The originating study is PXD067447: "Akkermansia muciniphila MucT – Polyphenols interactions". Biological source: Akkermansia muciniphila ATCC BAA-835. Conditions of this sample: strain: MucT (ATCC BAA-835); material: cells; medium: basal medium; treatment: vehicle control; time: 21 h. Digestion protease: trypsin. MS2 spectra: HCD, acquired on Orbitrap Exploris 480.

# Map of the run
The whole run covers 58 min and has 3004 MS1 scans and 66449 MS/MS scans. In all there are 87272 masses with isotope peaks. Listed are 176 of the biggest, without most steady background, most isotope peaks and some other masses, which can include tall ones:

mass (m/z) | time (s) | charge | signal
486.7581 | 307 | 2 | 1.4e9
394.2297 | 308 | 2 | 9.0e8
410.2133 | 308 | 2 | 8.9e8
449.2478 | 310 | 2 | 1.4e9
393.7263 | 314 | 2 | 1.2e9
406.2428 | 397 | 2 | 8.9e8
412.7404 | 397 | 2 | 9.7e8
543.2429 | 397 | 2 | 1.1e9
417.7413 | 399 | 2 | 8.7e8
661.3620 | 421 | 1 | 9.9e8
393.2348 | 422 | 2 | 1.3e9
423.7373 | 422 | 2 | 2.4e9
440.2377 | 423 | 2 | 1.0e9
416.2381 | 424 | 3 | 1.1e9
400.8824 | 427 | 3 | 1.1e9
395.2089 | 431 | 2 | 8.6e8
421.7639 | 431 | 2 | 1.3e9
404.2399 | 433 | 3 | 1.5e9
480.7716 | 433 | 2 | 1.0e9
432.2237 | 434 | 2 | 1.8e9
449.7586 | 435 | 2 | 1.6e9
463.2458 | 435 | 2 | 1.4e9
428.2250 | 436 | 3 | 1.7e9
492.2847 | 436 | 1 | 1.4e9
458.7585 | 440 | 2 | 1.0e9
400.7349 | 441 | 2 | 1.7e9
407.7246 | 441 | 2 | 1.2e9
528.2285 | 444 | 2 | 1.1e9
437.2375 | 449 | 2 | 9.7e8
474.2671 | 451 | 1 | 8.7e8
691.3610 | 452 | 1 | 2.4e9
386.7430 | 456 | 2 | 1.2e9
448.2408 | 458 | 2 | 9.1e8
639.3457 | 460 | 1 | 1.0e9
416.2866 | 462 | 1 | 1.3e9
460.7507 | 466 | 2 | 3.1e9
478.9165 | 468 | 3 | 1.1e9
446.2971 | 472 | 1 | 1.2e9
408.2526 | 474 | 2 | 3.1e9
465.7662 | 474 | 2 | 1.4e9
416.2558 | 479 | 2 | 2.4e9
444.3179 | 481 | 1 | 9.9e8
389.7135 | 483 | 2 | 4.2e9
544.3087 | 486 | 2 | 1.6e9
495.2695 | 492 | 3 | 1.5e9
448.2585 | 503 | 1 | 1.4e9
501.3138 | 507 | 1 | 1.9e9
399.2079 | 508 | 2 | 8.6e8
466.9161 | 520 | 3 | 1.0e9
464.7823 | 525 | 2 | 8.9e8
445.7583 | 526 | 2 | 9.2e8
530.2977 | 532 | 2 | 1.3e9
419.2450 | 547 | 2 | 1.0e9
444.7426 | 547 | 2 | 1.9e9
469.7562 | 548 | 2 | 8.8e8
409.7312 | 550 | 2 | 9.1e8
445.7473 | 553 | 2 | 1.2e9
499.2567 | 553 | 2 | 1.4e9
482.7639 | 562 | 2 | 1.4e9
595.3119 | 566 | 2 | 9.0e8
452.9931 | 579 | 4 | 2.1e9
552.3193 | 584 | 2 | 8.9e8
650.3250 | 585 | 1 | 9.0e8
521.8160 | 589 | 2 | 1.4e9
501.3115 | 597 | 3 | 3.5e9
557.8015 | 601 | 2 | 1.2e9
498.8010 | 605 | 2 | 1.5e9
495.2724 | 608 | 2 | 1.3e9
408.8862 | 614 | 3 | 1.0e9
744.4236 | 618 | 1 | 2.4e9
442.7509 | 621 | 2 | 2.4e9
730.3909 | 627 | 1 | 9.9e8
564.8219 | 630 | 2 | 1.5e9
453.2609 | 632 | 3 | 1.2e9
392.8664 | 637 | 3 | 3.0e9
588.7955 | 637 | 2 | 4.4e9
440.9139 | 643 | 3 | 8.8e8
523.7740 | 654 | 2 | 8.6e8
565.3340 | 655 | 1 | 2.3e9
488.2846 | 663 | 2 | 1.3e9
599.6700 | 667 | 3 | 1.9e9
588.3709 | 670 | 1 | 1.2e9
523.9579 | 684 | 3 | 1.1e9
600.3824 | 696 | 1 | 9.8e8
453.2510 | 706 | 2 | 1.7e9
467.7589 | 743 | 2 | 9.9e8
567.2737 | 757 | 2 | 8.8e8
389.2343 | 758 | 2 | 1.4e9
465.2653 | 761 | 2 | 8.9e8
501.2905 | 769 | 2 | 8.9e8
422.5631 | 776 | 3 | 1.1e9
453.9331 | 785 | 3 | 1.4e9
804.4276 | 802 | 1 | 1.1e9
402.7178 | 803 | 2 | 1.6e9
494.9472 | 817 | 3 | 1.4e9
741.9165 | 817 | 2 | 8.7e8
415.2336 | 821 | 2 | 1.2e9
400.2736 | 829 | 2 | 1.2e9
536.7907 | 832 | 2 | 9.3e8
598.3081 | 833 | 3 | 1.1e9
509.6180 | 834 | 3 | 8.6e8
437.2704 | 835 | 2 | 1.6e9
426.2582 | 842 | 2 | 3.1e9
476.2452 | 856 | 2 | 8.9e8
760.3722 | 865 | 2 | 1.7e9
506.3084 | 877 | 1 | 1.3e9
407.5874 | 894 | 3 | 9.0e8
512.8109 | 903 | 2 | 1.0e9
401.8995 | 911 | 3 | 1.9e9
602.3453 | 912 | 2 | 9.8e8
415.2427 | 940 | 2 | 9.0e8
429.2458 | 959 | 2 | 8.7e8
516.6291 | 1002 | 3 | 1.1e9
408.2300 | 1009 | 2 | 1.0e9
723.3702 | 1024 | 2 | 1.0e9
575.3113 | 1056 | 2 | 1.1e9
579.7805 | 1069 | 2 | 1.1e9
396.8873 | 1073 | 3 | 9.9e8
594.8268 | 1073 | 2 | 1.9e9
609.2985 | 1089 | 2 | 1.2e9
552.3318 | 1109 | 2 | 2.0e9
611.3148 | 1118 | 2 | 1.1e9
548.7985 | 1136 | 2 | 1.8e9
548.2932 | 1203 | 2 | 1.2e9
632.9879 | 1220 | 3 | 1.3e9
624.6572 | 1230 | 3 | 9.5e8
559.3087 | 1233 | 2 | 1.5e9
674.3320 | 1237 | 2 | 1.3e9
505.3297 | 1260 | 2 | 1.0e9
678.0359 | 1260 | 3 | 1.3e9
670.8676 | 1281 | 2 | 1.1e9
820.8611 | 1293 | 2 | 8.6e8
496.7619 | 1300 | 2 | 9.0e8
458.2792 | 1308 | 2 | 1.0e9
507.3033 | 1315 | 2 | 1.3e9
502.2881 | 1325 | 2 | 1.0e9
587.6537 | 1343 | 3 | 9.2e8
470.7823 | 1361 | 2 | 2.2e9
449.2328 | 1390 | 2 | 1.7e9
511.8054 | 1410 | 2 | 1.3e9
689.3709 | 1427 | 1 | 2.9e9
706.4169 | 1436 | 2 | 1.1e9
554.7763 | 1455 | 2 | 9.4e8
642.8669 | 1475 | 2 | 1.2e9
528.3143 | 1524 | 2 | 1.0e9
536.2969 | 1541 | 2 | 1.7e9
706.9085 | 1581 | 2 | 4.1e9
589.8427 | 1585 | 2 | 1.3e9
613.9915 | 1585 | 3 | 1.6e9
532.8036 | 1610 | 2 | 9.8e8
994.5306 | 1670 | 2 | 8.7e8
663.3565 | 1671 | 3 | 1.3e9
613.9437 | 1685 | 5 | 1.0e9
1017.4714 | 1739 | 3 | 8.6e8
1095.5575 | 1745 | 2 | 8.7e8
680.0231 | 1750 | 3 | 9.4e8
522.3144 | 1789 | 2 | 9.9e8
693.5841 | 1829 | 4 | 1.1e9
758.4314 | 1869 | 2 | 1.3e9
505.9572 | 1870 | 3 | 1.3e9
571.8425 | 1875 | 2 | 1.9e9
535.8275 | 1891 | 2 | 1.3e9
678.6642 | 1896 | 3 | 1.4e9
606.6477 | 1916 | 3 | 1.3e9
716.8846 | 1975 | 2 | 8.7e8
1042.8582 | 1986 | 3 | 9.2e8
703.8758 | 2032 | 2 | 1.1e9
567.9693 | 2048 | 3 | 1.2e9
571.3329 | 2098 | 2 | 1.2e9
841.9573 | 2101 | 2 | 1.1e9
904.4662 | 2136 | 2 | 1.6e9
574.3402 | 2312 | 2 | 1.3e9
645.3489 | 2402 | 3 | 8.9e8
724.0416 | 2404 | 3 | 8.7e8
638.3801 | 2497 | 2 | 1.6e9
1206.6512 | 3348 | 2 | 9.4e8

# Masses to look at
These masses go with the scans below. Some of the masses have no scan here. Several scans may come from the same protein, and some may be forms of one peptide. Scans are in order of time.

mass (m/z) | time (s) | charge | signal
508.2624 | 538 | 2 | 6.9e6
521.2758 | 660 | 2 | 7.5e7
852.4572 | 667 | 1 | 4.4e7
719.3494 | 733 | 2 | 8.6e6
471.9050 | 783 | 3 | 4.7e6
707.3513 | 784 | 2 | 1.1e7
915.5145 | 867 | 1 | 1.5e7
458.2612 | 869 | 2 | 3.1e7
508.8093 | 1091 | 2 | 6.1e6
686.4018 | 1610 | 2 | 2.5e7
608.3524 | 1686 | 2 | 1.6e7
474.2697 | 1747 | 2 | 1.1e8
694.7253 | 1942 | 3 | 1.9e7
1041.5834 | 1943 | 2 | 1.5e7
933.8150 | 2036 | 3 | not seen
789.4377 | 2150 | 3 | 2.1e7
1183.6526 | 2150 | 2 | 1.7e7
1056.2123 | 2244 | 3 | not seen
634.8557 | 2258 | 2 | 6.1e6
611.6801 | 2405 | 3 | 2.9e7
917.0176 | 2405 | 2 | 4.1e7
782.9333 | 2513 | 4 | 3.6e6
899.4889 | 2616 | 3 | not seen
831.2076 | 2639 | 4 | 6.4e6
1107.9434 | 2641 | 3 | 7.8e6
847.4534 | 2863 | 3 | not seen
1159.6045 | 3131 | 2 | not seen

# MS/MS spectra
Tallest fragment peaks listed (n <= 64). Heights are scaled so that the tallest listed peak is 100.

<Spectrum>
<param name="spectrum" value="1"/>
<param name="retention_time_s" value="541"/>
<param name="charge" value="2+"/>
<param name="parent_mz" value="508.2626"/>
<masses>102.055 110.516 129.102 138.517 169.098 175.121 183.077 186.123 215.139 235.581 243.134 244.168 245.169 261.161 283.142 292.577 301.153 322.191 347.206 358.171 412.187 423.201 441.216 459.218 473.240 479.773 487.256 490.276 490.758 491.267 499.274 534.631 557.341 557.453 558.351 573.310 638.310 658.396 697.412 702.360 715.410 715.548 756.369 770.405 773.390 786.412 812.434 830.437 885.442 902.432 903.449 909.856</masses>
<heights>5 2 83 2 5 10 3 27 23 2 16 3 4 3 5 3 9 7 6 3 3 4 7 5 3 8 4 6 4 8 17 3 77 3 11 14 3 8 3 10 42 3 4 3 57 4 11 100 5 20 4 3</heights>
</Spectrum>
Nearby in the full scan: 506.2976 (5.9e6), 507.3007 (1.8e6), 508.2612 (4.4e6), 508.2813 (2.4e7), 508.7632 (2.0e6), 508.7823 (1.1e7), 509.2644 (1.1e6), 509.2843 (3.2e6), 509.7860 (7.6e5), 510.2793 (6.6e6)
Match: IEAENGQVR, 0.99
Peaks accounted for: 102.055 -> immonium E | 175.121 -> y1 | 215.139 -> a2 | 243.134 -> b2 | 573.310 -> y5 | 702.360 -> y6 | 756.369 -> y7-NH3 | 773.390 -> y7 | 902.432 -> y8
Looks chimeric with: GKDGTPLTAR, charge 2, m/z 508.28; its peaks: 186.123 -> b2 | 301.153 -> b3 | 347.206 -> y3 | 358.171 -> b4 | 459.218 -> b5 | 557.341 -> y5 | 715.410 -> y7 | 770.405 -> b8 | 830.437 -> y8

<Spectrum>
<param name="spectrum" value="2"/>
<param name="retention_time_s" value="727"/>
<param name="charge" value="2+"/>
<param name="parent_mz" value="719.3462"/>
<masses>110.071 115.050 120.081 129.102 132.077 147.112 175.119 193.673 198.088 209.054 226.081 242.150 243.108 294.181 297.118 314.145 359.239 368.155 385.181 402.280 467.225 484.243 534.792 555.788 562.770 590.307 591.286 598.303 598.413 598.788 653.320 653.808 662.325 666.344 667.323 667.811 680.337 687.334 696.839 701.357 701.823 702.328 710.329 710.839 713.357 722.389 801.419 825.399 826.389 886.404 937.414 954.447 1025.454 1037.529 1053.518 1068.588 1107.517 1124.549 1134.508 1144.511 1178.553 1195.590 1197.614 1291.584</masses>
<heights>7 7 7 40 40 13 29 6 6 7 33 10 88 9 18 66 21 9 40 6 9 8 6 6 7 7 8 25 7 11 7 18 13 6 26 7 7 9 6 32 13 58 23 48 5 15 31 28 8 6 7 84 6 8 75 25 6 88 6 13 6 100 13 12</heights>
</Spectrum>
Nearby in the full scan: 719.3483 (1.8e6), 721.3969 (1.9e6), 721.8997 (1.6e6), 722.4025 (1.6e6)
Match: NQAAVECGRSQFK, 0.99
Peaks accounted for: 120.081 -> immonium F | 129.102 -> y1-H2O | 147.112 -> y1 | 226.081 -> b2-NH3 | 242.150 -> int AAV | 243.108 -> b2 | 294.181 -> y2 | 297.118 -> b3-NH3 | 314.145 -> b3 | 368.155 -> b4-NH3 | 385.181 -> b4 | 467.225 -> b5-NH3 | 484.243 -> b5 | 562.770 -> y10++ | 598.303 -> y11++ | 653.320 -> y12-H2O++ | 653.808 -> y12-NH3++ | 662.325 -> y12++ | 710.839 -> prec-NH3++ | 722.389 -> y6 | 825.399 -> y7 | 937.414 -> y8-NH3 | 954.447 -> y8 | 1053.518 -> y9 | 1107.517 -> y10-NH3 | 1124.549 -> y10 | 1144.511 -> b11 | 1178.553 -> y11-NH3 | 1195.590 -> y11 | 1291.584 -> b12

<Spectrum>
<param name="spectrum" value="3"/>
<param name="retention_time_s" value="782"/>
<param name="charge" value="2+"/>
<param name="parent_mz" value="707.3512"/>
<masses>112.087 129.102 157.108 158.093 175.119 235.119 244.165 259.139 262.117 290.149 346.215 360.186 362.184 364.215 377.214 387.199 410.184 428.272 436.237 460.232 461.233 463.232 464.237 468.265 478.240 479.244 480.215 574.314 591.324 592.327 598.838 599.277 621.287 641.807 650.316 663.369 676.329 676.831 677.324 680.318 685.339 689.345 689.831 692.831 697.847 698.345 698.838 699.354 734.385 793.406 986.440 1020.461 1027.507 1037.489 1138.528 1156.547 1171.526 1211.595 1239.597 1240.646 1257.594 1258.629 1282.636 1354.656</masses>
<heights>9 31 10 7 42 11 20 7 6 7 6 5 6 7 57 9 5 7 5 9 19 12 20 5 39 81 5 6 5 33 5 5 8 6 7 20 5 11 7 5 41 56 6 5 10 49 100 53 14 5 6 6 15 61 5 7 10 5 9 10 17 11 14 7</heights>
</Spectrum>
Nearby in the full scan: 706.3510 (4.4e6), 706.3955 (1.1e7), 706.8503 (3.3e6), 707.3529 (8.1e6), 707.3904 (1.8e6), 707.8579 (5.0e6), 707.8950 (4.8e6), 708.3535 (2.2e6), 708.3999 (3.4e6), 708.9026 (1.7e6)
Match: RTEYAISTDTTR, 0.99
Peaks accounted for: 112.087 -> immonium R-NH3 | 157.108 -> y1-H2O | 158.093 -> y1-NH3 | 175.119 -> y1 | 259.139 -> y2-NH3 | 360.186 -> y3-NH3 | 377.214 -> y3 | 387.199 -> b3 | 680.318 -> y6 | 698.345 -> prec-H2O++ | 698.838 -> prec-NH3++ | 734.385 -> b6 | 793.406 -> y7 | 1020.461 -> b9-NH3 | 1027.507 -> y9 | 1037.489 -> b9 | 1138.528 -> b10 | 1156.547 -> y10 | 1211.595 -> a11 | 1239.597 -> b11 | 1257.594 -> y11

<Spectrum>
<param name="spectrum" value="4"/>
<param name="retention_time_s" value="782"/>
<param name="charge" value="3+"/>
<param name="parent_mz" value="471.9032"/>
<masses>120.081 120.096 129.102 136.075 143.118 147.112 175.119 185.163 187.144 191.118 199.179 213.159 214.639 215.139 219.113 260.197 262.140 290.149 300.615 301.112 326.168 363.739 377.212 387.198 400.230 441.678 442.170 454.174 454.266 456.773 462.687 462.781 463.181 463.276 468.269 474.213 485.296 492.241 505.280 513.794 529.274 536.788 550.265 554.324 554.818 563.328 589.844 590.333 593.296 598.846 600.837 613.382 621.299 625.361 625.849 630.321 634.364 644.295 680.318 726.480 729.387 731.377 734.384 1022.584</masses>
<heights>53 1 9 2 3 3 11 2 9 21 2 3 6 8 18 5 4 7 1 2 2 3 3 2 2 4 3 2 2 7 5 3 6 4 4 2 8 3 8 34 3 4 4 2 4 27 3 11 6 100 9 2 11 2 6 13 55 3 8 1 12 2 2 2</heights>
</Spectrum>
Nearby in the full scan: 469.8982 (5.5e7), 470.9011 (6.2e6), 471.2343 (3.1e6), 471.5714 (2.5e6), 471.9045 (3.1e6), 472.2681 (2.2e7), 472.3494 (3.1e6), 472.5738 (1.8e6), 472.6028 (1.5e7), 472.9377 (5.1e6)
The same neutral mass as scan 3, in a different charge state and at about the same time. Recurring here: that scan's b3, b6, y1, y3 and y6.
Match: RTEYAISTDTTR, 0.90
Peaks accounted for: 136.075 -> immonium Y | 175.119 -> y1 | 377.212 -> y3 | 387.198 -> b3 | 492.241 -> y4 | 550.265 -> b4 | 593.296 -> y5 | 621.299 -> b5 | 680.318 -> y6 | 734.384 -> b6

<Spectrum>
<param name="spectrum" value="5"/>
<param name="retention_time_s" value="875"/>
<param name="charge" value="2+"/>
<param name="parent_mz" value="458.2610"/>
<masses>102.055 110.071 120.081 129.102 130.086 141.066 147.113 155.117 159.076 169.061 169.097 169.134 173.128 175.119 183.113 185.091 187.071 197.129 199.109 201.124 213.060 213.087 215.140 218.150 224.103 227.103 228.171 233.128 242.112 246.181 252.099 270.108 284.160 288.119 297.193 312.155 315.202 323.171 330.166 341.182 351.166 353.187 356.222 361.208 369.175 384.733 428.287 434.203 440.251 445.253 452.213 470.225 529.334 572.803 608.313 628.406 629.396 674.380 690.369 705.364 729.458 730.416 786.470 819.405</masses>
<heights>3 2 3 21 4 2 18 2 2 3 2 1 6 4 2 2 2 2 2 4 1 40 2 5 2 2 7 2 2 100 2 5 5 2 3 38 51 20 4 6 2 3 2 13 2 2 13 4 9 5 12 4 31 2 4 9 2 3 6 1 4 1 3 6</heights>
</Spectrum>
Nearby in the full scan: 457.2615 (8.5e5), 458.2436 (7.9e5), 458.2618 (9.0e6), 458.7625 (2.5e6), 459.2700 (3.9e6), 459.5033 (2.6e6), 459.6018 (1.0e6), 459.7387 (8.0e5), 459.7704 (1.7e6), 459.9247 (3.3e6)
Match: EGTVTLPAK, 0.99
Peaks accounted for: 102.055 -> a1 | 129.102 -> y1-H2O | 130.086 -> y1-NH3 | 147.113 -> y1 | 159.076 -> a2 | 169.061 -> b2-H2O | 187.071 -> b2 | 201.124 -> y2-NH3 | 218.150 -> y2 | 270.108 -> b3-H2O | 288.119 -> b3 | 297.193 -> y3-H2O | 315.202 -> y3 | 356.222 -> y7-H2O++ | 369.175 -> b4-H2O | 384.733 -> y8-H2O++ | 428.287 -> y4 | 470.225 -> b5-H2O | 529.334 -> y5 | 628.406 -> y6 | 786.470 -> y8

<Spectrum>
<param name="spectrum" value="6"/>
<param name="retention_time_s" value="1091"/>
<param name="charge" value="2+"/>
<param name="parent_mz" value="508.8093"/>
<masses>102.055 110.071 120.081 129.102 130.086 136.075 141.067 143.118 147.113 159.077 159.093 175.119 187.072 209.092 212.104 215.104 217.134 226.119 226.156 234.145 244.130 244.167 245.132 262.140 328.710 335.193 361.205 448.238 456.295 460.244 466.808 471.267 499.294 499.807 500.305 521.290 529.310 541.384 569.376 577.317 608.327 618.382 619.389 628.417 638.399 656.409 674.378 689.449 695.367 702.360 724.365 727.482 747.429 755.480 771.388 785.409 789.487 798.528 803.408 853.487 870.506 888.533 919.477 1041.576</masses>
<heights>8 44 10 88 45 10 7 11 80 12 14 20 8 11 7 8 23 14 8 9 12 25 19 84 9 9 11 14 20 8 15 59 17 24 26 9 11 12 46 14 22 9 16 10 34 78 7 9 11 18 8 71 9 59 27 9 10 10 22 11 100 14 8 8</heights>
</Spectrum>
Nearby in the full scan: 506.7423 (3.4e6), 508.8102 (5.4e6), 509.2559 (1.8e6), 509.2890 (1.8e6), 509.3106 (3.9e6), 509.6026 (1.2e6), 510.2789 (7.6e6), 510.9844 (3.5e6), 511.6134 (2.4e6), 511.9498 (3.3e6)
Match: RVSLLSVDK, 0.99
Peaks accounted for: 129.102 -> y1-H2O | 130.086 -> y1-NH3 | 147.113 -> y1 | 215.104 -> int VD | 244.130 -> y2-H2O | 262.140 -> y2 | 328.710 -> b6++ | 361.205 -> y3 | 448.238 -> y4 | 456.295 -> b4 | 499.807 -> prec-H2O++ | 500.305 -> prec-NH3++ | 541.384 -> a5 | 569.376 -> b5 | 628.417 -> a6 | 638.399 -> b6-H2O | 656.409 -> b6 | 727.482 -> a7 | 755.480 -> b7 | 853.487 -> b8-NH3 | 870.506 -> b8

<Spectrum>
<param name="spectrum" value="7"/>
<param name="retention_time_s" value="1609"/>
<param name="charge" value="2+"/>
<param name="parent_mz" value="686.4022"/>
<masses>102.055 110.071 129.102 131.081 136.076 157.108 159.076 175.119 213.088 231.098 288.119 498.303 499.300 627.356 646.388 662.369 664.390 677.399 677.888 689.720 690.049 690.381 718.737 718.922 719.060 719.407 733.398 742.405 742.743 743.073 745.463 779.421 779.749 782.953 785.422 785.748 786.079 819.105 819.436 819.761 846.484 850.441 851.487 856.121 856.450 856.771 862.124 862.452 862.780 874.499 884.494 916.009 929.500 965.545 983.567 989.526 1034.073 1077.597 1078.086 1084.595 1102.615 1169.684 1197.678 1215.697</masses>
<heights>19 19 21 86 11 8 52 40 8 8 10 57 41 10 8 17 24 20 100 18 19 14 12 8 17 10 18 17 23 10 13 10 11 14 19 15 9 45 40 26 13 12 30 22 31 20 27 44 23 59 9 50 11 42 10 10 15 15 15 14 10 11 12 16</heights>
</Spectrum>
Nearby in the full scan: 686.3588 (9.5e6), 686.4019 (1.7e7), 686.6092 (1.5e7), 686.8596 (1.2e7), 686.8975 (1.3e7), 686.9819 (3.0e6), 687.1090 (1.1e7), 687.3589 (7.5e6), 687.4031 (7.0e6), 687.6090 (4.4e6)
Match: RLLDEVGTVTIR, 0.99
Peaks accounted for: 102.055 -> immonium E | 157.108 -> y1-H2O | 175.119 -> y1 | 498.303 -> b4 | 627.356 -> b5 | 646.388 -> y6 | 677.399 -> prec-H2O++ | 677.888 -> prec-NH3++ | 745.463 -> y7 | 874.499 -> y8 | 884.494 -> b8 | 965.545 -> b9-H2O | 983.567 -> b9 | 989.526 -> y9 | 1084.595 -> b10 | 1102.615 -> y10 | 1169.684 -> a11 | 1197.678 -> b11 | 1215.697 -> y11
Looks chimeric with: SAETEASHVEHQIRLHALAYPQVR, charge 4, m/z 686.36; its peaks: 159.076 -> b2 | 288.119 -> b3 | 499.300 -> y4 | 733.398 -> y6 | 846.484 -> y7

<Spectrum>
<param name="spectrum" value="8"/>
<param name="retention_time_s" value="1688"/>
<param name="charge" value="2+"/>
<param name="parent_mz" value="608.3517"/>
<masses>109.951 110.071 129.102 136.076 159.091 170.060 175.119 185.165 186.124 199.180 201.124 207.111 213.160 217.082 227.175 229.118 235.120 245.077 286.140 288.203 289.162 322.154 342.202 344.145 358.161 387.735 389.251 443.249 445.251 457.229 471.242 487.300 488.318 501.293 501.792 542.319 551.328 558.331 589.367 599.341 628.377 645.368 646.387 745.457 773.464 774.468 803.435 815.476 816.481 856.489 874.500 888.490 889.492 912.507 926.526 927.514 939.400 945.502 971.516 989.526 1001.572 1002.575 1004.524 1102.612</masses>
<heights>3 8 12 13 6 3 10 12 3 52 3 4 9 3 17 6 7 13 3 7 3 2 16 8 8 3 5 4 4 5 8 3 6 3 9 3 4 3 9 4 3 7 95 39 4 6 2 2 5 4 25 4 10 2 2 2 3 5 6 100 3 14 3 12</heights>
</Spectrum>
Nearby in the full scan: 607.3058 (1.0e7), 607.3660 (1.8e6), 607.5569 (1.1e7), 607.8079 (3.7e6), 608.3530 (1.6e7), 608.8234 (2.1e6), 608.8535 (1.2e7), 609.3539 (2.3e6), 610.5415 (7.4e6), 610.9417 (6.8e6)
Relative to scan 7, the neutral mass is about 156.10 Da lighter. Recurring here: that scan's y1, y6, y7, y8, y9 and y10. Moved by the same mass: that scan's b4 to 342.202 (b3 here), b5 to 471.242 (b4 here).
Match: LLDEVGTVTIR, 0.99
Peaks accounted for: 175.119 -> y1 | 199.180 -> a2 | 201.124 -> int TV | 217.082 -> int DE-CO | 227.175 -> b2 | 229.118 -> int LD | 245.077 -> int DE | 286.140 -> int EVG | 288.203 -> y2 | 342.202 -> b3 | 344.145 -> int DEV | 358.161 -> int LDE | 389.251 -> y3 | 443.249 -> a4 | 457.229 -> int LDEV | 471.242 -> b4 | 488.318 -> y4 | 589.367 -> y5 | 599.341 -> prec-H2O++ | 628.377 -> y6-H2O | 646.387 -> y6 | 745.457 -> y7 | 856.489 -> y8-H2O | 874.500 -> y8 | 971.516 -> y9-H2O | 989.526 -> y9 | 1102.612 -> y10

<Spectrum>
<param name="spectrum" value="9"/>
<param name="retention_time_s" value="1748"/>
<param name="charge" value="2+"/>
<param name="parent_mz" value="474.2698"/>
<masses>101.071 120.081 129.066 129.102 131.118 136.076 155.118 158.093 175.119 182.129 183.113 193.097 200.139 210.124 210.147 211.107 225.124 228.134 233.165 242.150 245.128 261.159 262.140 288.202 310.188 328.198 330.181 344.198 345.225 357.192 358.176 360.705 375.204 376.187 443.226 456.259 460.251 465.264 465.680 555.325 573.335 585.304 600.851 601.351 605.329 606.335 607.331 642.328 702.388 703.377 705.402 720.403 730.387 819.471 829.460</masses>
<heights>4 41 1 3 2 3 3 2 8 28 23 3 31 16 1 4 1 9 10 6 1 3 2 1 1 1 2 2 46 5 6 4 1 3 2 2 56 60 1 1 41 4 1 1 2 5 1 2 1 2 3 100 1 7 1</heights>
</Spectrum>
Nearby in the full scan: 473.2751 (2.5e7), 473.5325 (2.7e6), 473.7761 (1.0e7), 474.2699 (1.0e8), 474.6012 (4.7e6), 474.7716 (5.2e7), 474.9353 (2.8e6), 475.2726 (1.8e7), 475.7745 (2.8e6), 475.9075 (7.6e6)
Match: QVFLDGLR, 0.99
Peaks accounted for: 101.071 -> a1 | 120.081 -> immonium F | 158.093 -> y1-NH3 | 175.119 -> y1 | 200.139 -> a2 | 210.124 -> b2-H2O | 211.107 -> b2-NH3 | 228.134 -> b2 | 233.165 -> int FL-CO | 261.159 -> int FL | 288.202 -> y2 | 328.198 -> y3-NH3 | 345.225 -> y3 | 357.192 -> b3-H2O | 358.176 -> b3-NH3 | 360.705 -> y6++ | 375.204 -> b3 | 376.187 -> int FLD | 443.226 -> y4-NH3 | 460.251 -> y4 | 465.264 -> prec-H2O++ | 555.325 -> y5-H2O | 573.335 -> y5 | 585.304 -> b5-H2O | 642.328 -> b6-H2O | 702.388 -> y6-H2O | 703.377 -> y6-NH3 | 720.403 -> y6 | 819.471 -> y7

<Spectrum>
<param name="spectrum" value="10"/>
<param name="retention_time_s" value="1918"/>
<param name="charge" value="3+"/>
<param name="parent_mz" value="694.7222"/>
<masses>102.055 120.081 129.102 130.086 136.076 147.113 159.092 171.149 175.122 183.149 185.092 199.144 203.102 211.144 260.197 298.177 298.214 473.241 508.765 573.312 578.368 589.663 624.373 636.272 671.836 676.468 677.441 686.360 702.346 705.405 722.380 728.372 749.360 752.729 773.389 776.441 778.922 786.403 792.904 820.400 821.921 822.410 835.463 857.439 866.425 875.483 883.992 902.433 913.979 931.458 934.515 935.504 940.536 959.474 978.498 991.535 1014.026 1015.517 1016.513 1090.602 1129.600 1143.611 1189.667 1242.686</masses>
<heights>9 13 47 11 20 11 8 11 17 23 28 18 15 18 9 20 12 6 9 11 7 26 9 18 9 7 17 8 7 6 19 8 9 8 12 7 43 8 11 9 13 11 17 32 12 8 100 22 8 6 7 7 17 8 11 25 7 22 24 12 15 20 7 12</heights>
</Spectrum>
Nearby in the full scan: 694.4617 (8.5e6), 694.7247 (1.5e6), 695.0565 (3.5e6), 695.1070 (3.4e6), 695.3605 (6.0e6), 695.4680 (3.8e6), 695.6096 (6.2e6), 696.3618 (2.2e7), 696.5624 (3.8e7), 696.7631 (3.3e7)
Compared with scan 1, this peptide measures about 1066.63 Da heavier. Shared peaks include scan 1's y1, y5, y6, y7 and y8.
Match: TTLPILSNVKIEAENGQVR, 0.99
Peaks accounted for: 102.055 -> immonium E | 175.122 -> y1 | 185.092 -> b2-H2O | 203.102 -> b2 | 298.177 -> b3-H2O | 573.312 -> y5 | 589.663 -> y16+++ | 624.373 -> int PILSNV | 702.346 -> y6 | 722.380 -> y13++ | 773.389 -> y7 | 778.922 -> y14++ | 835.463 -> y15++ | 875.483 -> y16-NH3++ | 883.992 -> y16++ | 902.433 -> y8 | 940.536 -> y17++ | 1015.517 -> y9 | 1016.513 -> y9 isotope | 1143.611 -> y10 | 1242.686 -> y11

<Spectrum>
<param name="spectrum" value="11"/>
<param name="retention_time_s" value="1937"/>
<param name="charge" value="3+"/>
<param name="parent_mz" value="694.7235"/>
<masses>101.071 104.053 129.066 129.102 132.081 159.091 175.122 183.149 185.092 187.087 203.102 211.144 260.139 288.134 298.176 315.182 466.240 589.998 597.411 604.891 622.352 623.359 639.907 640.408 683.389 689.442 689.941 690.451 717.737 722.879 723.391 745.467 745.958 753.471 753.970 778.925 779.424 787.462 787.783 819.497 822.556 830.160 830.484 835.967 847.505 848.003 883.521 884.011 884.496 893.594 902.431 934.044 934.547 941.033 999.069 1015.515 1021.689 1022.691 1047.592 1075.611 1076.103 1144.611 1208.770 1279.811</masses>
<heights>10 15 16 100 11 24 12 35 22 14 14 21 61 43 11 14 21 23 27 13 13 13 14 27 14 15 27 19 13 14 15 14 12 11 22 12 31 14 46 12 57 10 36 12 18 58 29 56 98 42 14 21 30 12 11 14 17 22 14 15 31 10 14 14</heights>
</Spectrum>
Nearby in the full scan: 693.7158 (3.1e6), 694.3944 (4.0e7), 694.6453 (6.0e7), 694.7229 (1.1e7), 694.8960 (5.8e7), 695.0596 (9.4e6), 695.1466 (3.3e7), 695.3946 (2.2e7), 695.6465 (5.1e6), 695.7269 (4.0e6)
The same precursor as scan 10 and at about the same time. The peaks in common include scan 10's b2, y8, y9 and y14++.
Match: TTLPILSNVKIEAENGQVR, 0.90
Peaks accounted for: 101.071 -> immonium Q | 185.092 -> b2-H2O | 203.102 -> b2 | 298.176 -> b3-H2O | 778.925 -> y14++ | 902.431 -> y8 | 1015.515 -> y9
Looks chimeric with: TWKPLGPETAGMQVAWKAPKPVLLR, charge 4, m/z 694.39; its peaks: 288.134 -> b2 | 597.411 -> y5 | 683.389 -> b6 | 822.556 -> y7 | 893.594 -> y8 | 1021.689 -> y9

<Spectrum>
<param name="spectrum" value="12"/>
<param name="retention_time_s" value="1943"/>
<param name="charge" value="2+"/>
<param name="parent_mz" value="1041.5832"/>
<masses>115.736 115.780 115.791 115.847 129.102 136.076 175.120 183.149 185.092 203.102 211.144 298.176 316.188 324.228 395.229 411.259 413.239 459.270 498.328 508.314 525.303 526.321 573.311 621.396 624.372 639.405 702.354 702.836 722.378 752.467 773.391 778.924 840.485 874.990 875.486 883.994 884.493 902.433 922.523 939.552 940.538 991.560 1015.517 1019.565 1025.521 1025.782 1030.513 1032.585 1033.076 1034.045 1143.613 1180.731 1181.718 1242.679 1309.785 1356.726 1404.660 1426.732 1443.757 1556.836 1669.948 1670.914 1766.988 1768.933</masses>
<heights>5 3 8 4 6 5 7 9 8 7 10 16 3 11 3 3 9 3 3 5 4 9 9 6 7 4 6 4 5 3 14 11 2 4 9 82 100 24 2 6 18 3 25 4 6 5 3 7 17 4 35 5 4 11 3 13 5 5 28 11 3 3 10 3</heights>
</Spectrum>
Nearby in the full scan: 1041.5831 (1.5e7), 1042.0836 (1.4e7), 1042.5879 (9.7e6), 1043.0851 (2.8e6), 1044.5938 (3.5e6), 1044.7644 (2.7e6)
Same neutral mass as scan 11, at another charge and at about the same time. Recurring here: scan 11's b2, y8, y9 and y14++.
Match: TTLPILSNVKIEAENGQVR, 0.99
Peaks accounted for: 175.120 -> y1 | 183.149 -> int LP-CO | 185.092 -> b2-H2O | 203.102 -> b2 | 211.144 -> int LP | 298.176 -> b3-H2O | 316.188 -> b3 | 324.228 -> int LPI | 395.229 -> b4-H2O | 411.259 -> int PILS | 413.239 -> b4 | 459.270 -> y4 | 498.328 -> a5 | 508.314 -> b5-H2O | 525.303 -> int PILSN | 526.321 -> b5 | 573.311 -> y5 | 621.396 -> b6-H2O | 624.372 -> int PILSNV | 639.405 -> b6 | 702.354 -> y6 | 722.378 -> y13++ | 773.391 -> y7 | 778.924 -> y14++ | 840.485 -> b8 | 874.990 -> y16-H2O++ | 875.486 -> y16-NH3++ | 883.994 -> y16++ | 884.493 -> y16++ isotope | 902.433 -> y8 | 922.523 -> b9-NH3 | 939.552 -> b9 | 940.538 -> y17++ | 1015.517 -> y9 | 1032.585 -> prec-H2O++ | 1033.076 -> prec-NH3++ | 1143.613 -> y10 | 1180.731 -> b11 | 1242.679 -> y11 | 1309.785 -> b12 | 1356.726 -> y12 | 1426.732 -> y13-NH3 | 1443.757 -> y13 | 1556.836 -> y14 | 1766.988 -> y16

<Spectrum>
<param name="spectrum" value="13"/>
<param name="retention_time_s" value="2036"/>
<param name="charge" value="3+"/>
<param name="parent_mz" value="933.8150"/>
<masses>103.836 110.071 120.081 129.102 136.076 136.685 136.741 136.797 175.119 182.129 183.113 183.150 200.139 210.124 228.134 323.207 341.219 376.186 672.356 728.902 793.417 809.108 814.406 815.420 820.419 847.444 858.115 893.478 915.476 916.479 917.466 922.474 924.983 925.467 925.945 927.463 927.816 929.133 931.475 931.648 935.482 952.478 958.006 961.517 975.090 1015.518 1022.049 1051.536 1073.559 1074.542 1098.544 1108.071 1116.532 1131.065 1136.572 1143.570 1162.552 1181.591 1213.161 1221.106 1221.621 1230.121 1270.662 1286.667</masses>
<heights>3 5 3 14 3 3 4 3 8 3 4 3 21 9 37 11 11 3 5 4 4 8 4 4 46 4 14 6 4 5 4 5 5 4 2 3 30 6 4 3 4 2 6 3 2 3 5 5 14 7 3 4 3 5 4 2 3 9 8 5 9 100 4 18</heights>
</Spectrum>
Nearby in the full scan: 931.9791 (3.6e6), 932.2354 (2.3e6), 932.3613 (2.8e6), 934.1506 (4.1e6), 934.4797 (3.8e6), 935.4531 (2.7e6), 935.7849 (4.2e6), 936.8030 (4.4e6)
Match: QVIPTDCKESIELPC(pam)GELLETVRR, 0.65; else anything else, 0.35
Peaks accounted for: 175.119 -> y1 | 200.139 -> a2 | 210.124 -> b2-H2O | 228.134 -> b2 | 323.207 -> b3-H2O | 341.219 -> b3 | 672.356 -> y11++ | 728.902 -> y12++ | 793.417 -> y13++ | 820.419 -> y21+++ | 893.478 -> y15++ | 927.816 -> prec-H2O+++ | 958.006 -> y16++ | 1022.049 -> y17++ | 1073.559 -> y18++ | 1131.065 -> y19++ | 1181.591 -> y20++ | 1221.106 -> y21-H2O++ | 1221.621 -> y21-NH3++ | 1230.121 -> y21++ | 1286.667 -> y22++

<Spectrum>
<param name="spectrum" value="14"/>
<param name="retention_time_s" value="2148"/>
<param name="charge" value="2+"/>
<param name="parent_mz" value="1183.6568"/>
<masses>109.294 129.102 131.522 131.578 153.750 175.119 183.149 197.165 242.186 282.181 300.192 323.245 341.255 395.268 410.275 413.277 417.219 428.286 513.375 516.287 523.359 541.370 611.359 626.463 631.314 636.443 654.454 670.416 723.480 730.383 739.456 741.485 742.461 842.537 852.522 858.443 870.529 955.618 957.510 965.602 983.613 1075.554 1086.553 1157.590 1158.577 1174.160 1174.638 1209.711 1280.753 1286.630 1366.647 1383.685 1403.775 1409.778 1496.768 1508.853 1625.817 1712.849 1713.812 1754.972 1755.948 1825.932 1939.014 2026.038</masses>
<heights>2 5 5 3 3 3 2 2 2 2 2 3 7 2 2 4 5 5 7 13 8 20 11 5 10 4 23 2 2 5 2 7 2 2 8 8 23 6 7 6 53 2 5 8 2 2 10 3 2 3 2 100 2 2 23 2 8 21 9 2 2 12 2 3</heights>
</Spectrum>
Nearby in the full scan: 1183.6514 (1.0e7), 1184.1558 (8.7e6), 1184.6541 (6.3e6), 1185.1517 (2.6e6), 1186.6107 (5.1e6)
Match: KLVSIISELPEAEVQVDVNQR, 0.99
Peaks accounted for: 175.119 -> y1 | 242.186 -> b2 | 282.181 -> int LVS-H2O | 300.192 -> int LVS | 323.245 -> b3-H2O | 341.255 -> b3 | 410.275 -> b4-H2O | 413.277 -> int LVSI | 417.219 -> y3 | 428.286 -> b4 | 513.375 -> a5 | 516.287 -> y4 | 523.359 -> b5-H2O | 541.370 -> b5 | 626.463 -> a6 | 631.314 -> y5 | 636.443 -> b6-H2O | 654.454 -> b6 | 723.480 -> b7-H2O | 730.383 -> y6 | 741.485 -> b7 | 842.537 -> a8 | 852.522 -> b8-H2O | 858.443 -> y7 | 870.529 -> b8 | 955.618 -> a9 | 957.510 -> y8 | 965.602 -> b9-H2O | 983.613 -> b9 | 1086.553 -> y9 | 1157.590 -> y10 | 1174.638 -> prec-H2O++ | 1209.711 -> b11 | 1280.753 -> b12 | 1286.630 -> y11 | 1366.647 -> y12-NH3 | 1383.685 -> y12 | 1409.778 -> b13 | 1496.768 -> y13 | 1508.853 -> b14 | 1625.817 -> y14 | 1712.849 -> y15 | 1825.932 -> y16 | 1939.014 -> y17 | 2026.038 -> y18

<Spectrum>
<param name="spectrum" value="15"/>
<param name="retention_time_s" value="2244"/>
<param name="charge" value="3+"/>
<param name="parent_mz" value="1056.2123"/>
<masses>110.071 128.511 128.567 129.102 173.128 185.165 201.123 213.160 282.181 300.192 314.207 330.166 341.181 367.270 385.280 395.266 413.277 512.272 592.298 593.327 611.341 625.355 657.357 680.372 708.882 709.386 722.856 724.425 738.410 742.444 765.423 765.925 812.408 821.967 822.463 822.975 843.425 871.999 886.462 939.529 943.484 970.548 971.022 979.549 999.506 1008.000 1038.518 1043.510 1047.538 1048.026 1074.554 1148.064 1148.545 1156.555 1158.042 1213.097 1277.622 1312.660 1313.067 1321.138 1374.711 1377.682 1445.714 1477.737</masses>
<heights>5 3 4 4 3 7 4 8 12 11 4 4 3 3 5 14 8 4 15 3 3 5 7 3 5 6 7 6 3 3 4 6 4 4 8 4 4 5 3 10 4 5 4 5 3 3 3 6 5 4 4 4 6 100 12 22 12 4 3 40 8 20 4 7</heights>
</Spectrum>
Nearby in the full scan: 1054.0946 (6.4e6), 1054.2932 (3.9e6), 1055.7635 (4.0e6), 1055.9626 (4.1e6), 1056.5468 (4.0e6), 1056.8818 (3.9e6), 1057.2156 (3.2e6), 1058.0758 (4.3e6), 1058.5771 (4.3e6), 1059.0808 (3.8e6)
Match: LVSIISELPEAEVQVDVNQRNQAAVECGR, 0.90
Peaks accounted for: 173.128 -> int SI-CO | 185.165 -> a2 | 201.123 -> int SI | 213.160 -> b2 | 282.181 -> b3-H2O | 300.192 -> b3 | 314.207 -> int SII | 330.166 -> int ISE | 385.280 -> a4 | 395.266 -> b4-H2O | 413.277 -> b4 | 722.856 -> y13++ | 724.425 -> b7-H2O | 742.444 -> b7 | 1008.000 -> y18++ | 1043.510 -> y19++ | 1156.555 -> y21++ | 1213.097 -> y22++ | 1277.622 -> y23++ | 1321.138 -> y24++ | 1377.682 -> y25++ | 1477.737 -> y27++

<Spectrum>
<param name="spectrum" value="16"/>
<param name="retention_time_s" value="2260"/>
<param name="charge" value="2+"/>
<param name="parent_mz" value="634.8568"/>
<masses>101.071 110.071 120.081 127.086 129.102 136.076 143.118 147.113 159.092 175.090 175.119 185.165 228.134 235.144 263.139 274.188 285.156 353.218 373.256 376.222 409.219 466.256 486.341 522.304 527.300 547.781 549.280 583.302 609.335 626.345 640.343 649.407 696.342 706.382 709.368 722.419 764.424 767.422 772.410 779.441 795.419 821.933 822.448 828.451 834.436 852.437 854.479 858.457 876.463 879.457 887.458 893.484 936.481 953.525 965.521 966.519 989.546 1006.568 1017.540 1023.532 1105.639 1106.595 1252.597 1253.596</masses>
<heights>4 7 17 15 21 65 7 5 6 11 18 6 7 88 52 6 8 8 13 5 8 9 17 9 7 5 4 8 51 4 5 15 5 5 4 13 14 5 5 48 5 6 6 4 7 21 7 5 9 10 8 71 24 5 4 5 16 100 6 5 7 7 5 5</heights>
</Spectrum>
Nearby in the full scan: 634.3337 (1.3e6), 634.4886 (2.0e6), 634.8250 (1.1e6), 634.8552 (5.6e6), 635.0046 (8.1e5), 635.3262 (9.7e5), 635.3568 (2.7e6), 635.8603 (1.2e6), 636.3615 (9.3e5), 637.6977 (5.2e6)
Match: YVLNGISLSFR, 0.99
Peaks accounted for: 120.081 -> immonium F | 136.076 -> immonium Y | 175.119 -> y1 | 228.134 -> int LN | 235.144 -> a2 | 263.139 -> b2 | 285.156 -> int LNG | 376.222 -> b3 | 409.219 -> y3 | 522.304 -> y4 | 609.335 -> y5 | 626.345 -> prec-NH3++ | 722.419 -> y6 | 779.441 -> y7 | 876.463 -> y8-NH3 | 893.484 -> y8 | 989.546 -> y9-NH3 | 1006.568 -> y9 | 1105.639 -> y10
Looks chimeric with: SGTFRFVGLGDDYLVVR, charge 3, m/z 634.34; its peaks: 274.188 -> y2 | 373.256 -> y3 | 486.341 -> y4 | 549.280 -> b5 | 649.407 -> y5 | 696.342 -> b6 | 795.419 -> b7 | 852.437 -> b8 | 879.457 -> y7 | 936.481 -> y8 | 965.521 -> b9 | 1252.597 -> b12

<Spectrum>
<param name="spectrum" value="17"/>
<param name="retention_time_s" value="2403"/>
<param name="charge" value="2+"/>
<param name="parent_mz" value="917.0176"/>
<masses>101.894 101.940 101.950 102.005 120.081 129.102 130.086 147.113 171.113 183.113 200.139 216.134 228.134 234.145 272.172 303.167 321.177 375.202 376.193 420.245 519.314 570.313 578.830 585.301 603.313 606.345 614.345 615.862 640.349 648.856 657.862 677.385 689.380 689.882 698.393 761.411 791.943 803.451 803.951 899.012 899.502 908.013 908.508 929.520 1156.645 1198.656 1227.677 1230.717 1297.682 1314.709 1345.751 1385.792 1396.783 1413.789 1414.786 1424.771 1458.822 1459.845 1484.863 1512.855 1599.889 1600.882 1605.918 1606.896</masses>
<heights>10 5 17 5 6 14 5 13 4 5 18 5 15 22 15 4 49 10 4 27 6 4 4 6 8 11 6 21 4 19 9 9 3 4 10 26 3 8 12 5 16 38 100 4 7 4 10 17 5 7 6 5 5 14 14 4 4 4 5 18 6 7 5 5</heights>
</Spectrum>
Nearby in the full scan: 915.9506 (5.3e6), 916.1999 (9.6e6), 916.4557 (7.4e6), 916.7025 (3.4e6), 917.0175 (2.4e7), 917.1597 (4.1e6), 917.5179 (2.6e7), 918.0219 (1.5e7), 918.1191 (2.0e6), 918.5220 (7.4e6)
Against scan 9, the neutral mass is about 885.50 Da heavier. Recurring here: scan 9's b2 and b3. Moved by the same mass, divided by the ion's charge: scan 9's y3 to 1230.717 (y12 here), y4 to 1345.751 (y13 here), y5 to 1458.822 (y14 here), y6++ to 803.451 (y15++ here).
Match: QVFLDGLRQVASVVSSK, 0.99
Peaks accounted for: 120.081 -> immonium F | 129.102 -> y1-H2O | 130.086 -> y1-NH3 | 147.113 -> y1 | 171.113 -> int GL | 200.139 -> a2 | 216.134 -> y2-H2O | 228.134 -> b2 | 234.145 -> y2 | 303.167 -> y3-H2O | 321.177 -> y3 | 375.202 -> b3 | 420.245 -> y4 | 519.314 -> y5 | 570.313 -> b10-NH3++ | 578.830 -> b10++ | 585.301 -> b5-H2O | 603.313 -> b5 | 606.345 -> y6 | 614.345 -> b11++ | 615.862 -> y12++ | 648.856 -> b12-H2O++ | 657.862 -> b12++ | 677.385 -> y7 | 698.393 -> b13-H2O++ | 803.451 -> y15++ | 803.951 -> y15++ isotope | 908.013 -> prec-H2O++ | 908.508 -> prec-NH3++ | 929.520 -> b8 | 1156.645 -> b10 | 1227.677 -> b11 | 1230.717 -> y12 | 1297.682 -> b12-NH3 | 1314.709 -> b12 | 1345.751 -> y13 | 1385.792 -> a13 | 1413.789 -> b13 | 1414.786 -> b13 isotope | 1458.822 -> y14 | 1484.863 -> a14 | 1512.855 -> b14 | 1599.889 -> b15 | 1600.882 -> b15 isotope

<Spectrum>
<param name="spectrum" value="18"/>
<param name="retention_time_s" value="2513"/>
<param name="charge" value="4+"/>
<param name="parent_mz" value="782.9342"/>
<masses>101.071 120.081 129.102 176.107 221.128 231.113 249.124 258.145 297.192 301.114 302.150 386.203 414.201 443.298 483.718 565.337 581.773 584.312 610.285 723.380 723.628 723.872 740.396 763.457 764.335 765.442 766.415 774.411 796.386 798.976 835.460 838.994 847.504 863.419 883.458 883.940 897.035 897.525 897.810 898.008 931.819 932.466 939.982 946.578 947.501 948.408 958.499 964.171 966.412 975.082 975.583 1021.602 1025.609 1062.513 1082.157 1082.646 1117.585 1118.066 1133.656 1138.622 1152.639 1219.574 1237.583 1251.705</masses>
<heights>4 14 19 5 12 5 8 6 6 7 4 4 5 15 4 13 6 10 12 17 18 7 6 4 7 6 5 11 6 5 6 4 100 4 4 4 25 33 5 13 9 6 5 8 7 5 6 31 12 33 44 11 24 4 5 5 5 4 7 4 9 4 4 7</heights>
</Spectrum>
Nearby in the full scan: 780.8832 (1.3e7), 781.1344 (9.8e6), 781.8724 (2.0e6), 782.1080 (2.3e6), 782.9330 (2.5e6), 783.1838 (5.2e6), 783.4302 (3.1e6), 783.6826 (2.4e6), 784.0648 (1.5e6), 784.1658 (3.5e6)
Match: FTATDLDVCITGVVPANVLREGTVTLPAKK, 0.90
Peaks accounted for: 120.081 -> immonium F | 129.102 -> y1-H2O | 221.128 -> a2 | 231.113 -> b2-H2O | 249.124 -> b2 | 258.145 -> int TGV | 297.192 -> int PAK | 302.150 -> b3-H2O | 443.298 -> y4 | 565.337 -> y16+++ | 763.457 -> y14++ | 764.335 -> b7 | 798.976 -> y15++ | 838.994 -> y16-NH3++ | 847.504 -> y16++ | 863.419 -> b8 | 897.035 -> y17++ | 946.578 -> y18++ | 948.408 -> b9-H2O | 966.412 -> b9 | 975.082 -> y19++ | 975.583 -> y19++ isotope | 1025.609 -> y20++ | 1082.157 -> y21++ | 1133.656 -> y22++ | 1219.574 -> b12-H2O | 1237.583 -> b12

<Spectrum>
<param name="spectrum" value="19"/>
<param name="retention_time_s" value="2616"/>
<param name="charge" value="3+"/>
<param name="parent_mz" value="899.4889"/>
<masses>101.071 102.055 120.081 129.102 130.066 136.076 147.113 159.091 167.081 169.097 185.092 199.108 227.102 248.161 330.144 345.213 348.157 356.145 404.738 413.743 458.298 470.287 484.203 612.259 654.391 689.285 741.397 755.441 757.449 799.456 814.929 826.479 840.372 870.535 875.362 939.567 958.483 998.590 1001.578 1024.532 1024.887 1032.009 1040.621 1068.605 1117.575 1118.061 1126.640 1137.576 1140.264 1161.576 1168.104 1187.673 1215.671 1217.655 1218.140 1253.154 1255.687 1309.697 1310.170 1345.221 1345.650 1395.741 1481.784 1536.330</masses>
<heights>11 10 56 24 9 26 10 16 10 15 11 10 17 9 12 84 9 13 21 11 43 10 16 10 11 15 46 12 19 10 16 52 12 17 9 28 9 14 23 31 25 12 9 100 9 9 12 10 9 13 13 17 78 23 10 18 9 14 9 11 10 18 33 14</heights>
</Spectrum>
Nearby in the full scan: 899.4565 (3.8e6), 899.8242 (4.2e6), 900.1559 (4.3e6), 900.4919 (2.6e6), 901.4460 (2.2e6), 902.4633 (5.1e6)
Match: RLALAETALEFPEEQQLDAILPTK, 0.99
Peaks accounted for: 101.071 -> immonium Q | 102.055 -> immonium E | 120.081 -> immonium F | 129.102 -> y1-H2O | 147.113 -> y1 | 199.108 -> int PT | 227.102 -> int PE | 248.161 -> y2 | 345.213 -> y3 | 356.145 -> int PEE | 404.738 -> b8-H2O++ | 413.743 -> b8++ | 458.298 -> y4 | 470.287 -> b9++ | 484.203 -> int PEEQ | 612.259 -> int PEEQQ | 654.391 -> b6 | 741.397 -> y13++ | 755.441 -> b7 | 757.449 -> y7 | 814.929 -> y14++ | 826.479 -> b8 | 870.535 -> y8 | 939.567 -> b9 | 998.590 -> y9 | 1068.605 -> b10 | 1126.640 -> y10 | 1168.104 -> b21-NH3++ | 1187.673 -> a11 | 1215.671 -> b11 | 1255.687 -> y11 | 1481.784 -> y13

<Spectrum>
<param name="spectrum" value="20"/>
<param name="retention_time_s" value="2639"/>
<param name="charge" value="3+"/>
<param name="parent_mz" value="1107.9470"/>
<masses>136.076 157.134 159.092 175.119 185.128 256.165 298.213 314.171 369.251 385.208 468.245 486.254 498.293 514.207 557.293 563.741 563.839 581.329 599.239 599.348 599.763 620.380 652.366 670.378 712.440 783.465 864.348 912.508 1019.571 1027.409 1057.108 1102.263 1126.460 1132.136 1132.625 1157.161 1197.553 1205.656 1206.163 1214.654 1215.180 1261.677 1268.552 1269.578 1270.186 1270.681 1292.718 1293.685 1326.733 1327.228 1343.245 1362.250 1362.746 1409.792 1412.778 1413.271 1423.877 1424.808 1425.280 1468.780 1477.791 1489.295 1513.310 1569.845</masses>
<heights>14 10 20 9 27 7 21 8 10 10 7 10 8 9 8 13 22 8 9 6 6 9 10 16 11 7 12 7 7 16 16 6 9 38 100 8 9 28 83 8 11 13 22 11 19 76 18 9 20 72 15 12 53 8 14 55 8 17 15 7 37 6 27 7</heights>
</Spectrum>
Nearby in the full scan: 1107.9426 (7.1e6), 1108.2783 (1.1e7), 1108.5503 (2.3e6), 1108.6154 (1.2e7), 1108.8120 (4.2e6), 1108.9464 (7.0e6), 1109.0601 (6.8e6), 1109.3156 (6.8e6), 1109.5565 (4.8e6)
Match: LALAETALEFPEEQQLDAILPTKAVGELRR, 0.90
Peaks accounted for: 157.134 -> a2 | 175.119 -> y1 | 185.128 -> b2 | 256.165 -> int ALA | 298.213 -> b3 | 314.171 -> int LAE | 369.251 -> b4 | 385.208 -> int ALAE | 498.293 -> b5 | 563.839 -> y10++ | 581.329 -> b6-H2O | 599.348 -> b6 | 620.380 -> y11++ | 652.366 -> b7-H2O | 670.378 -> b7 | 712.440 -> y13++ | 783.465 -> b8 | 912.508 -> b9 | 1102.263 -> prec-NH3+++ | 1132.136 -> y20++ | 1205.656 -> y21++ | 1261.677 -> b23++ | 1270.186 -> y22++ | 1326.733 -> y23++ | 1362.250 -> y24++ | 1412.778 -> y25++ | 1423.877 -> y13 | 1468.780 -> y26-NH3++
Looks chimeric with: RNDDEYAYVAAWEYTGVDSLPVLHKEPLTFENVHLAIR, charge 4, m/z 1108.56; its peaks: 864.348 -> b7 | 1027.409 -> b8 | 1268.552 -> b11 | 1409.792 -> y12

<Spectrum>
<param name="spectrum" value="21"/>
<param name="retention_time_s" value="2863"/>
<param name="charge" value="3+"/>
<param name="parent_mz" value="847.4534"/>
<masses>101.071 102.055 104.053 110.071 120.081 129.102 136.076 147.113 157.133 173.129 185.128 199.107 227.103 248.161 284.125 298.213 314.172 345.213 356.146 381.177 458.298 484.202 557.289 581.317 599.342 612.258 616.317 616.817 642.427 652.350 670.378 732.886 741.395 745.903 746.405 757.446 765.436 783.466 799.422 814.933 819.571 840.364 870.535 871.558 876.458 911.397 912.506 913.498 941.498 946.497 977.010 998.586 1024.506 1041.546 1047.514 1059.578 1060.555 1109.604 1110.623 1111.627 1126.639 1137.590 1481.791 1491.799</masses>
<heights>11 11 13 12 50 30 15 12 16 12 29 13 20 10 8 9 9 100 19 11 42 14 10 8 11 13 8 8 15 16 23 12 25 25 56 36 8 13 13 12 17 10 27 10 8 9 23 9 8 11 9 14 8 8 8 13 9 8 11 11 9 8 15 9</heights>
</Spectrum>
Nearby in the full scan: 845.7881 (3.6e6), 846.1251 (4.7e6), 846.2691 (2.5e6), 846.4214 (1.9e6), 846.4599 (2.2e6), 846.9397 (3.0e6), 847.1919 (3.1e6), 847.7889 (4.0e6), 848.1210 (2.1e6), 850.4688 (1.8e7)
Compared with scan 19, the neutral mass is about 156.11 Da lighter. The peaks in common include scan 19's y4, y7, y8, y9, y10, y13, y13++ and y14++. Shifted by that mass: scan 19's b7 to 599.342 (b6 here), b8 to 670.378 (b7 here), b9 to 783.466 (b8 here), b10 to 912.506 (b9 here), b11 to 1059.578 (b10 here).
Match: LALAETALEFPEEQQLDAILPTK, 0.99
Peaks accounted for: 101.071 -> immonium Q | 102.055 -> immonium E | 120.081 -> immonium F | 129.102 -> y1-H2O | 147.113 -> y1 | 157.133 -> a2 | 185.128 -> b2 | 199.107 -> int PT | 227.103 -> int PE | 248.161 -> y2 | 298.213 -> b3 | 314.172 -> int LAE | 345.213 -> y3 | 356.146 -> int PEE | 458.298 -> y4 | 484.202 -> int PEEQ | 599.342 -> b6 | 642.427 -> y6 | 670.378 -> b7 | 732.886 -> y13-NH3++ | 741.395 -> y13++ | 757.446 -> y7 | 783.466 -> b8 | 814.933 -> y14++ | 870.535 -> y8 | 912.506 -> b9 | 998.586 -> y9 | 1059.578 -> b10 | 1126.639 -> y10 | 1481.791 -> y13

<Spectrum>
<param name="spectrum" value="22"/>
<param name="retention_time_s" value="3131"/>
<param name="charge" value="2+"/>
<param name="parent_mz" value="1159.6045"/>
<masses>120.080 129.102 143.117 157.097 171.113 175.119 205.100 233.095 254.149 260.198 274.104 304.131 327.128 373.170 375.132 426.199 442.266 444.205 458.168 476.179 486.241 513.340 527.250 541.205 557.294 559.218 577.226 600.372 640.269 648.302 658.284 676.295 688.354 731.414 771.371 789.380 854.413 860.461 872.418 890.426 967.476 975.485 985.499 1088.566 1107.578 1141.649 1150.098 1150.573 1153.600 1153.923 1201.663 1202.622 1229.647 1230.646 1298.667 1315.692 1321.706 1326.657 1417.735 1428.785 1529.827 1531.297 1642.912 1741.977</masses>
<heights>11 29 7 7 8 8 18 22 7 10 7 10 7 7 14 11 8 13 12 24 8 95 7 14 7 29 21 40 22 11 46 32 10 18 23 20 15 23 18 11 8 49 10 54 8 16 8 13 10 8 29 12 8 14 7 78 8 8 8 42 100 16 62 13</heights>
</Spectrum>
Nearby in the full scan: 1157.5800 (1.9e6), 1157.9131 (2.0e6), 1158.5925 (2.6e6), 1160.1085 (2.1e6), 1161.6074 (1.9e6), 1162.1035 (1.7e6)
Match: TMAGDTVITLNLIDEMSPGVLK, 0.99
Peaks accounted for: 129.102 -> y1-H2O | 157.097 -> int GV | 205.100 -> a2 | 233.095 -> b2 | 254.149 -> int PGV | 260.198 -> y2 | 274.104 -> int GDT | 304.131 -> b3 | 373.170 -> int GDTV | 375.132 -> int MAGD | 442.266 -> int ITLN | 458.168 -> b5-H2O | 476.179 -> b5 | 513.340 -> y5 | 559.218 -> b6-H2O | 577.226 -> b6 | 600.372 -> y6 | 648.302 -> a7 | 658.284 -> b7-H2O | 676.295 -> b7 | 731.414 -> y7 | 771.371 -> b8-H2O | 789.380 -> b8 | 860.461 -> y8 | 872.418 -> b9-H2O | 890.426 -> b9 | 975.485 -> y9 | 985.499 -> b10-H2O | 1088.566 -> y10 | 1201.663 -> y11 | 1230.646 -> b12 | 1298.667 -> y12-NH3 | 1315.692 -> y12 | 1428.785 -> y13 | 1529.827 -> y14 | 1642.912 -> y15 | 1741.977 -> y16

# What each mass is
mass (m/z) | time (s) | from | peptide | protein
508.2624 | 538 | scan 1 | IEAENGQVR | Beta sliding clamp (B2UQB4)
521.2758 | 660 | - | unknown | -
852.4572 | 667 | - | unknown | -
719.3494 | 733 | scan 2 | NQAAVECGRSQFK | Beta sliding clamp (B2UQB4)
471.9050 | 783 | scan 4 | RTEYAISTDTTR | Beta sliding clamp (B2UQB4)
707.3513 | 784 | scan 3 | RTEYAISTDTTR | Beta sliding clamp (B2UQB4)
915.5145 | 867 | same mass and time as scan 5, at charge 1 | EGTVTLPAK | Beta sliding clamp (B2UQB4)
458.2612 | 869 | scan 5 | EGTVTLPAK | Beta sliding clamp (B2UQB4)
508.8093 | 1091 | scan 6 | RVSLLSVDK | Beta sliding clamp (B2UQB4)
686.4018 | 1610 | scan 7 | RLLDEVGTVTIR | Beta sliding clamp (B2UQB4)
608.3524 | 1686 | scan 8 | LLDEVGTVTIR | Beta sliding clamp (B2UQB4)
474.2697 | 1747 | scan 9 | QVFLDGLR | Beta sliding clamp (B2UQB4)
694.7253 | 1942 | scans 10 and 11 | TTLPILSNVKIEAENGQVR | Beta sliding clamp (B2UQB4)
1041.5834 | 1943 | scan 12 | TTLPILSNVKIEAENGQVR | Beta sliding clamp (B2UQB4)
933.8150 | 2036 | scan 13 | QVIPTDCKESIELPC(pam)GELLETVRR (uncertain) | Beta sliding clamp (B2UQB4), if the peptide is right
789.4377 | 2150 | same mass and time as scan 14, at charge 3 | KLVSIISELPEAEVQVDVNQR | Beta sliding clamp (B2UQB4)
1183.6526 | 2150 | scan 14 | KLVSIISELPEAEVQVDVNQR | Beta sliding clamp (B2UQB4)
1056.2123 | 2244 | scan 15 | LVSIISELPEAEVQVDVNQRNQAAVECGR | Beta sliding clamp (B2UQB4)
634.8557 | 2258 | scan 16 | YVLNGISLSFR | Beta sliding clamp (B2UQB4)
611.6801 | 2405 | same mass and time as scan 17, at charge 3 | QVFLDGLRQVASVVSSK | Beta sliding clamp (B2UQB4)
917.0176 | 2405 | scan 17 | QVFLDGLRQVASVVSSK | Beta sliding clamp (B2UQB4)
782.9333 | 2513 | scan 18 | FTATDLDVCITGVVPANVLREGTVTLPAKK | Beta sliding clamp (B2UQB4)
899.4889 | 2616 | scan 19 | RLALAETALEFPEEQQLDAILPTK | Beta sliding clamp (B2UQB4)
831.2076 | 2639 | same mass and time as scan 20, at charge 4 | LALAETALEFPEEQQLDAILPTKAVGELRR | Beta sliding clamp (B2UQB4)
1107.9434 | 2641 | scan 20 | LALAETALEFPEEQQLDAILPTKAVGELRR | Beta sliding clamp (B2UQB4)
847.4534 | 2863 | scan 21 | LALAETALEFPEEQQLDAILPTK | Beta sliding clamp (B2UQB4)
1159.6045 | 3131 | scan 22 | TMAGDTVITLNLIDEMSPGVLK | Beta sliding clamp (B2UQB4)

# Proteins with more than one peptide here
- Scans 1, 2, 3, 4, 5, 6, 7, 8, 9, 10, 11, 12, 14, 15, 16, 17, 18, 19, 20, 21 and 22: 18 peptides of Beta sliding clamp (Amuc_0816, B2UQB4). These scans cover residues 8-106, 140-162, 175-216, 268-276 and 329-350 of its 366 residues. Scan 13 may belong here too.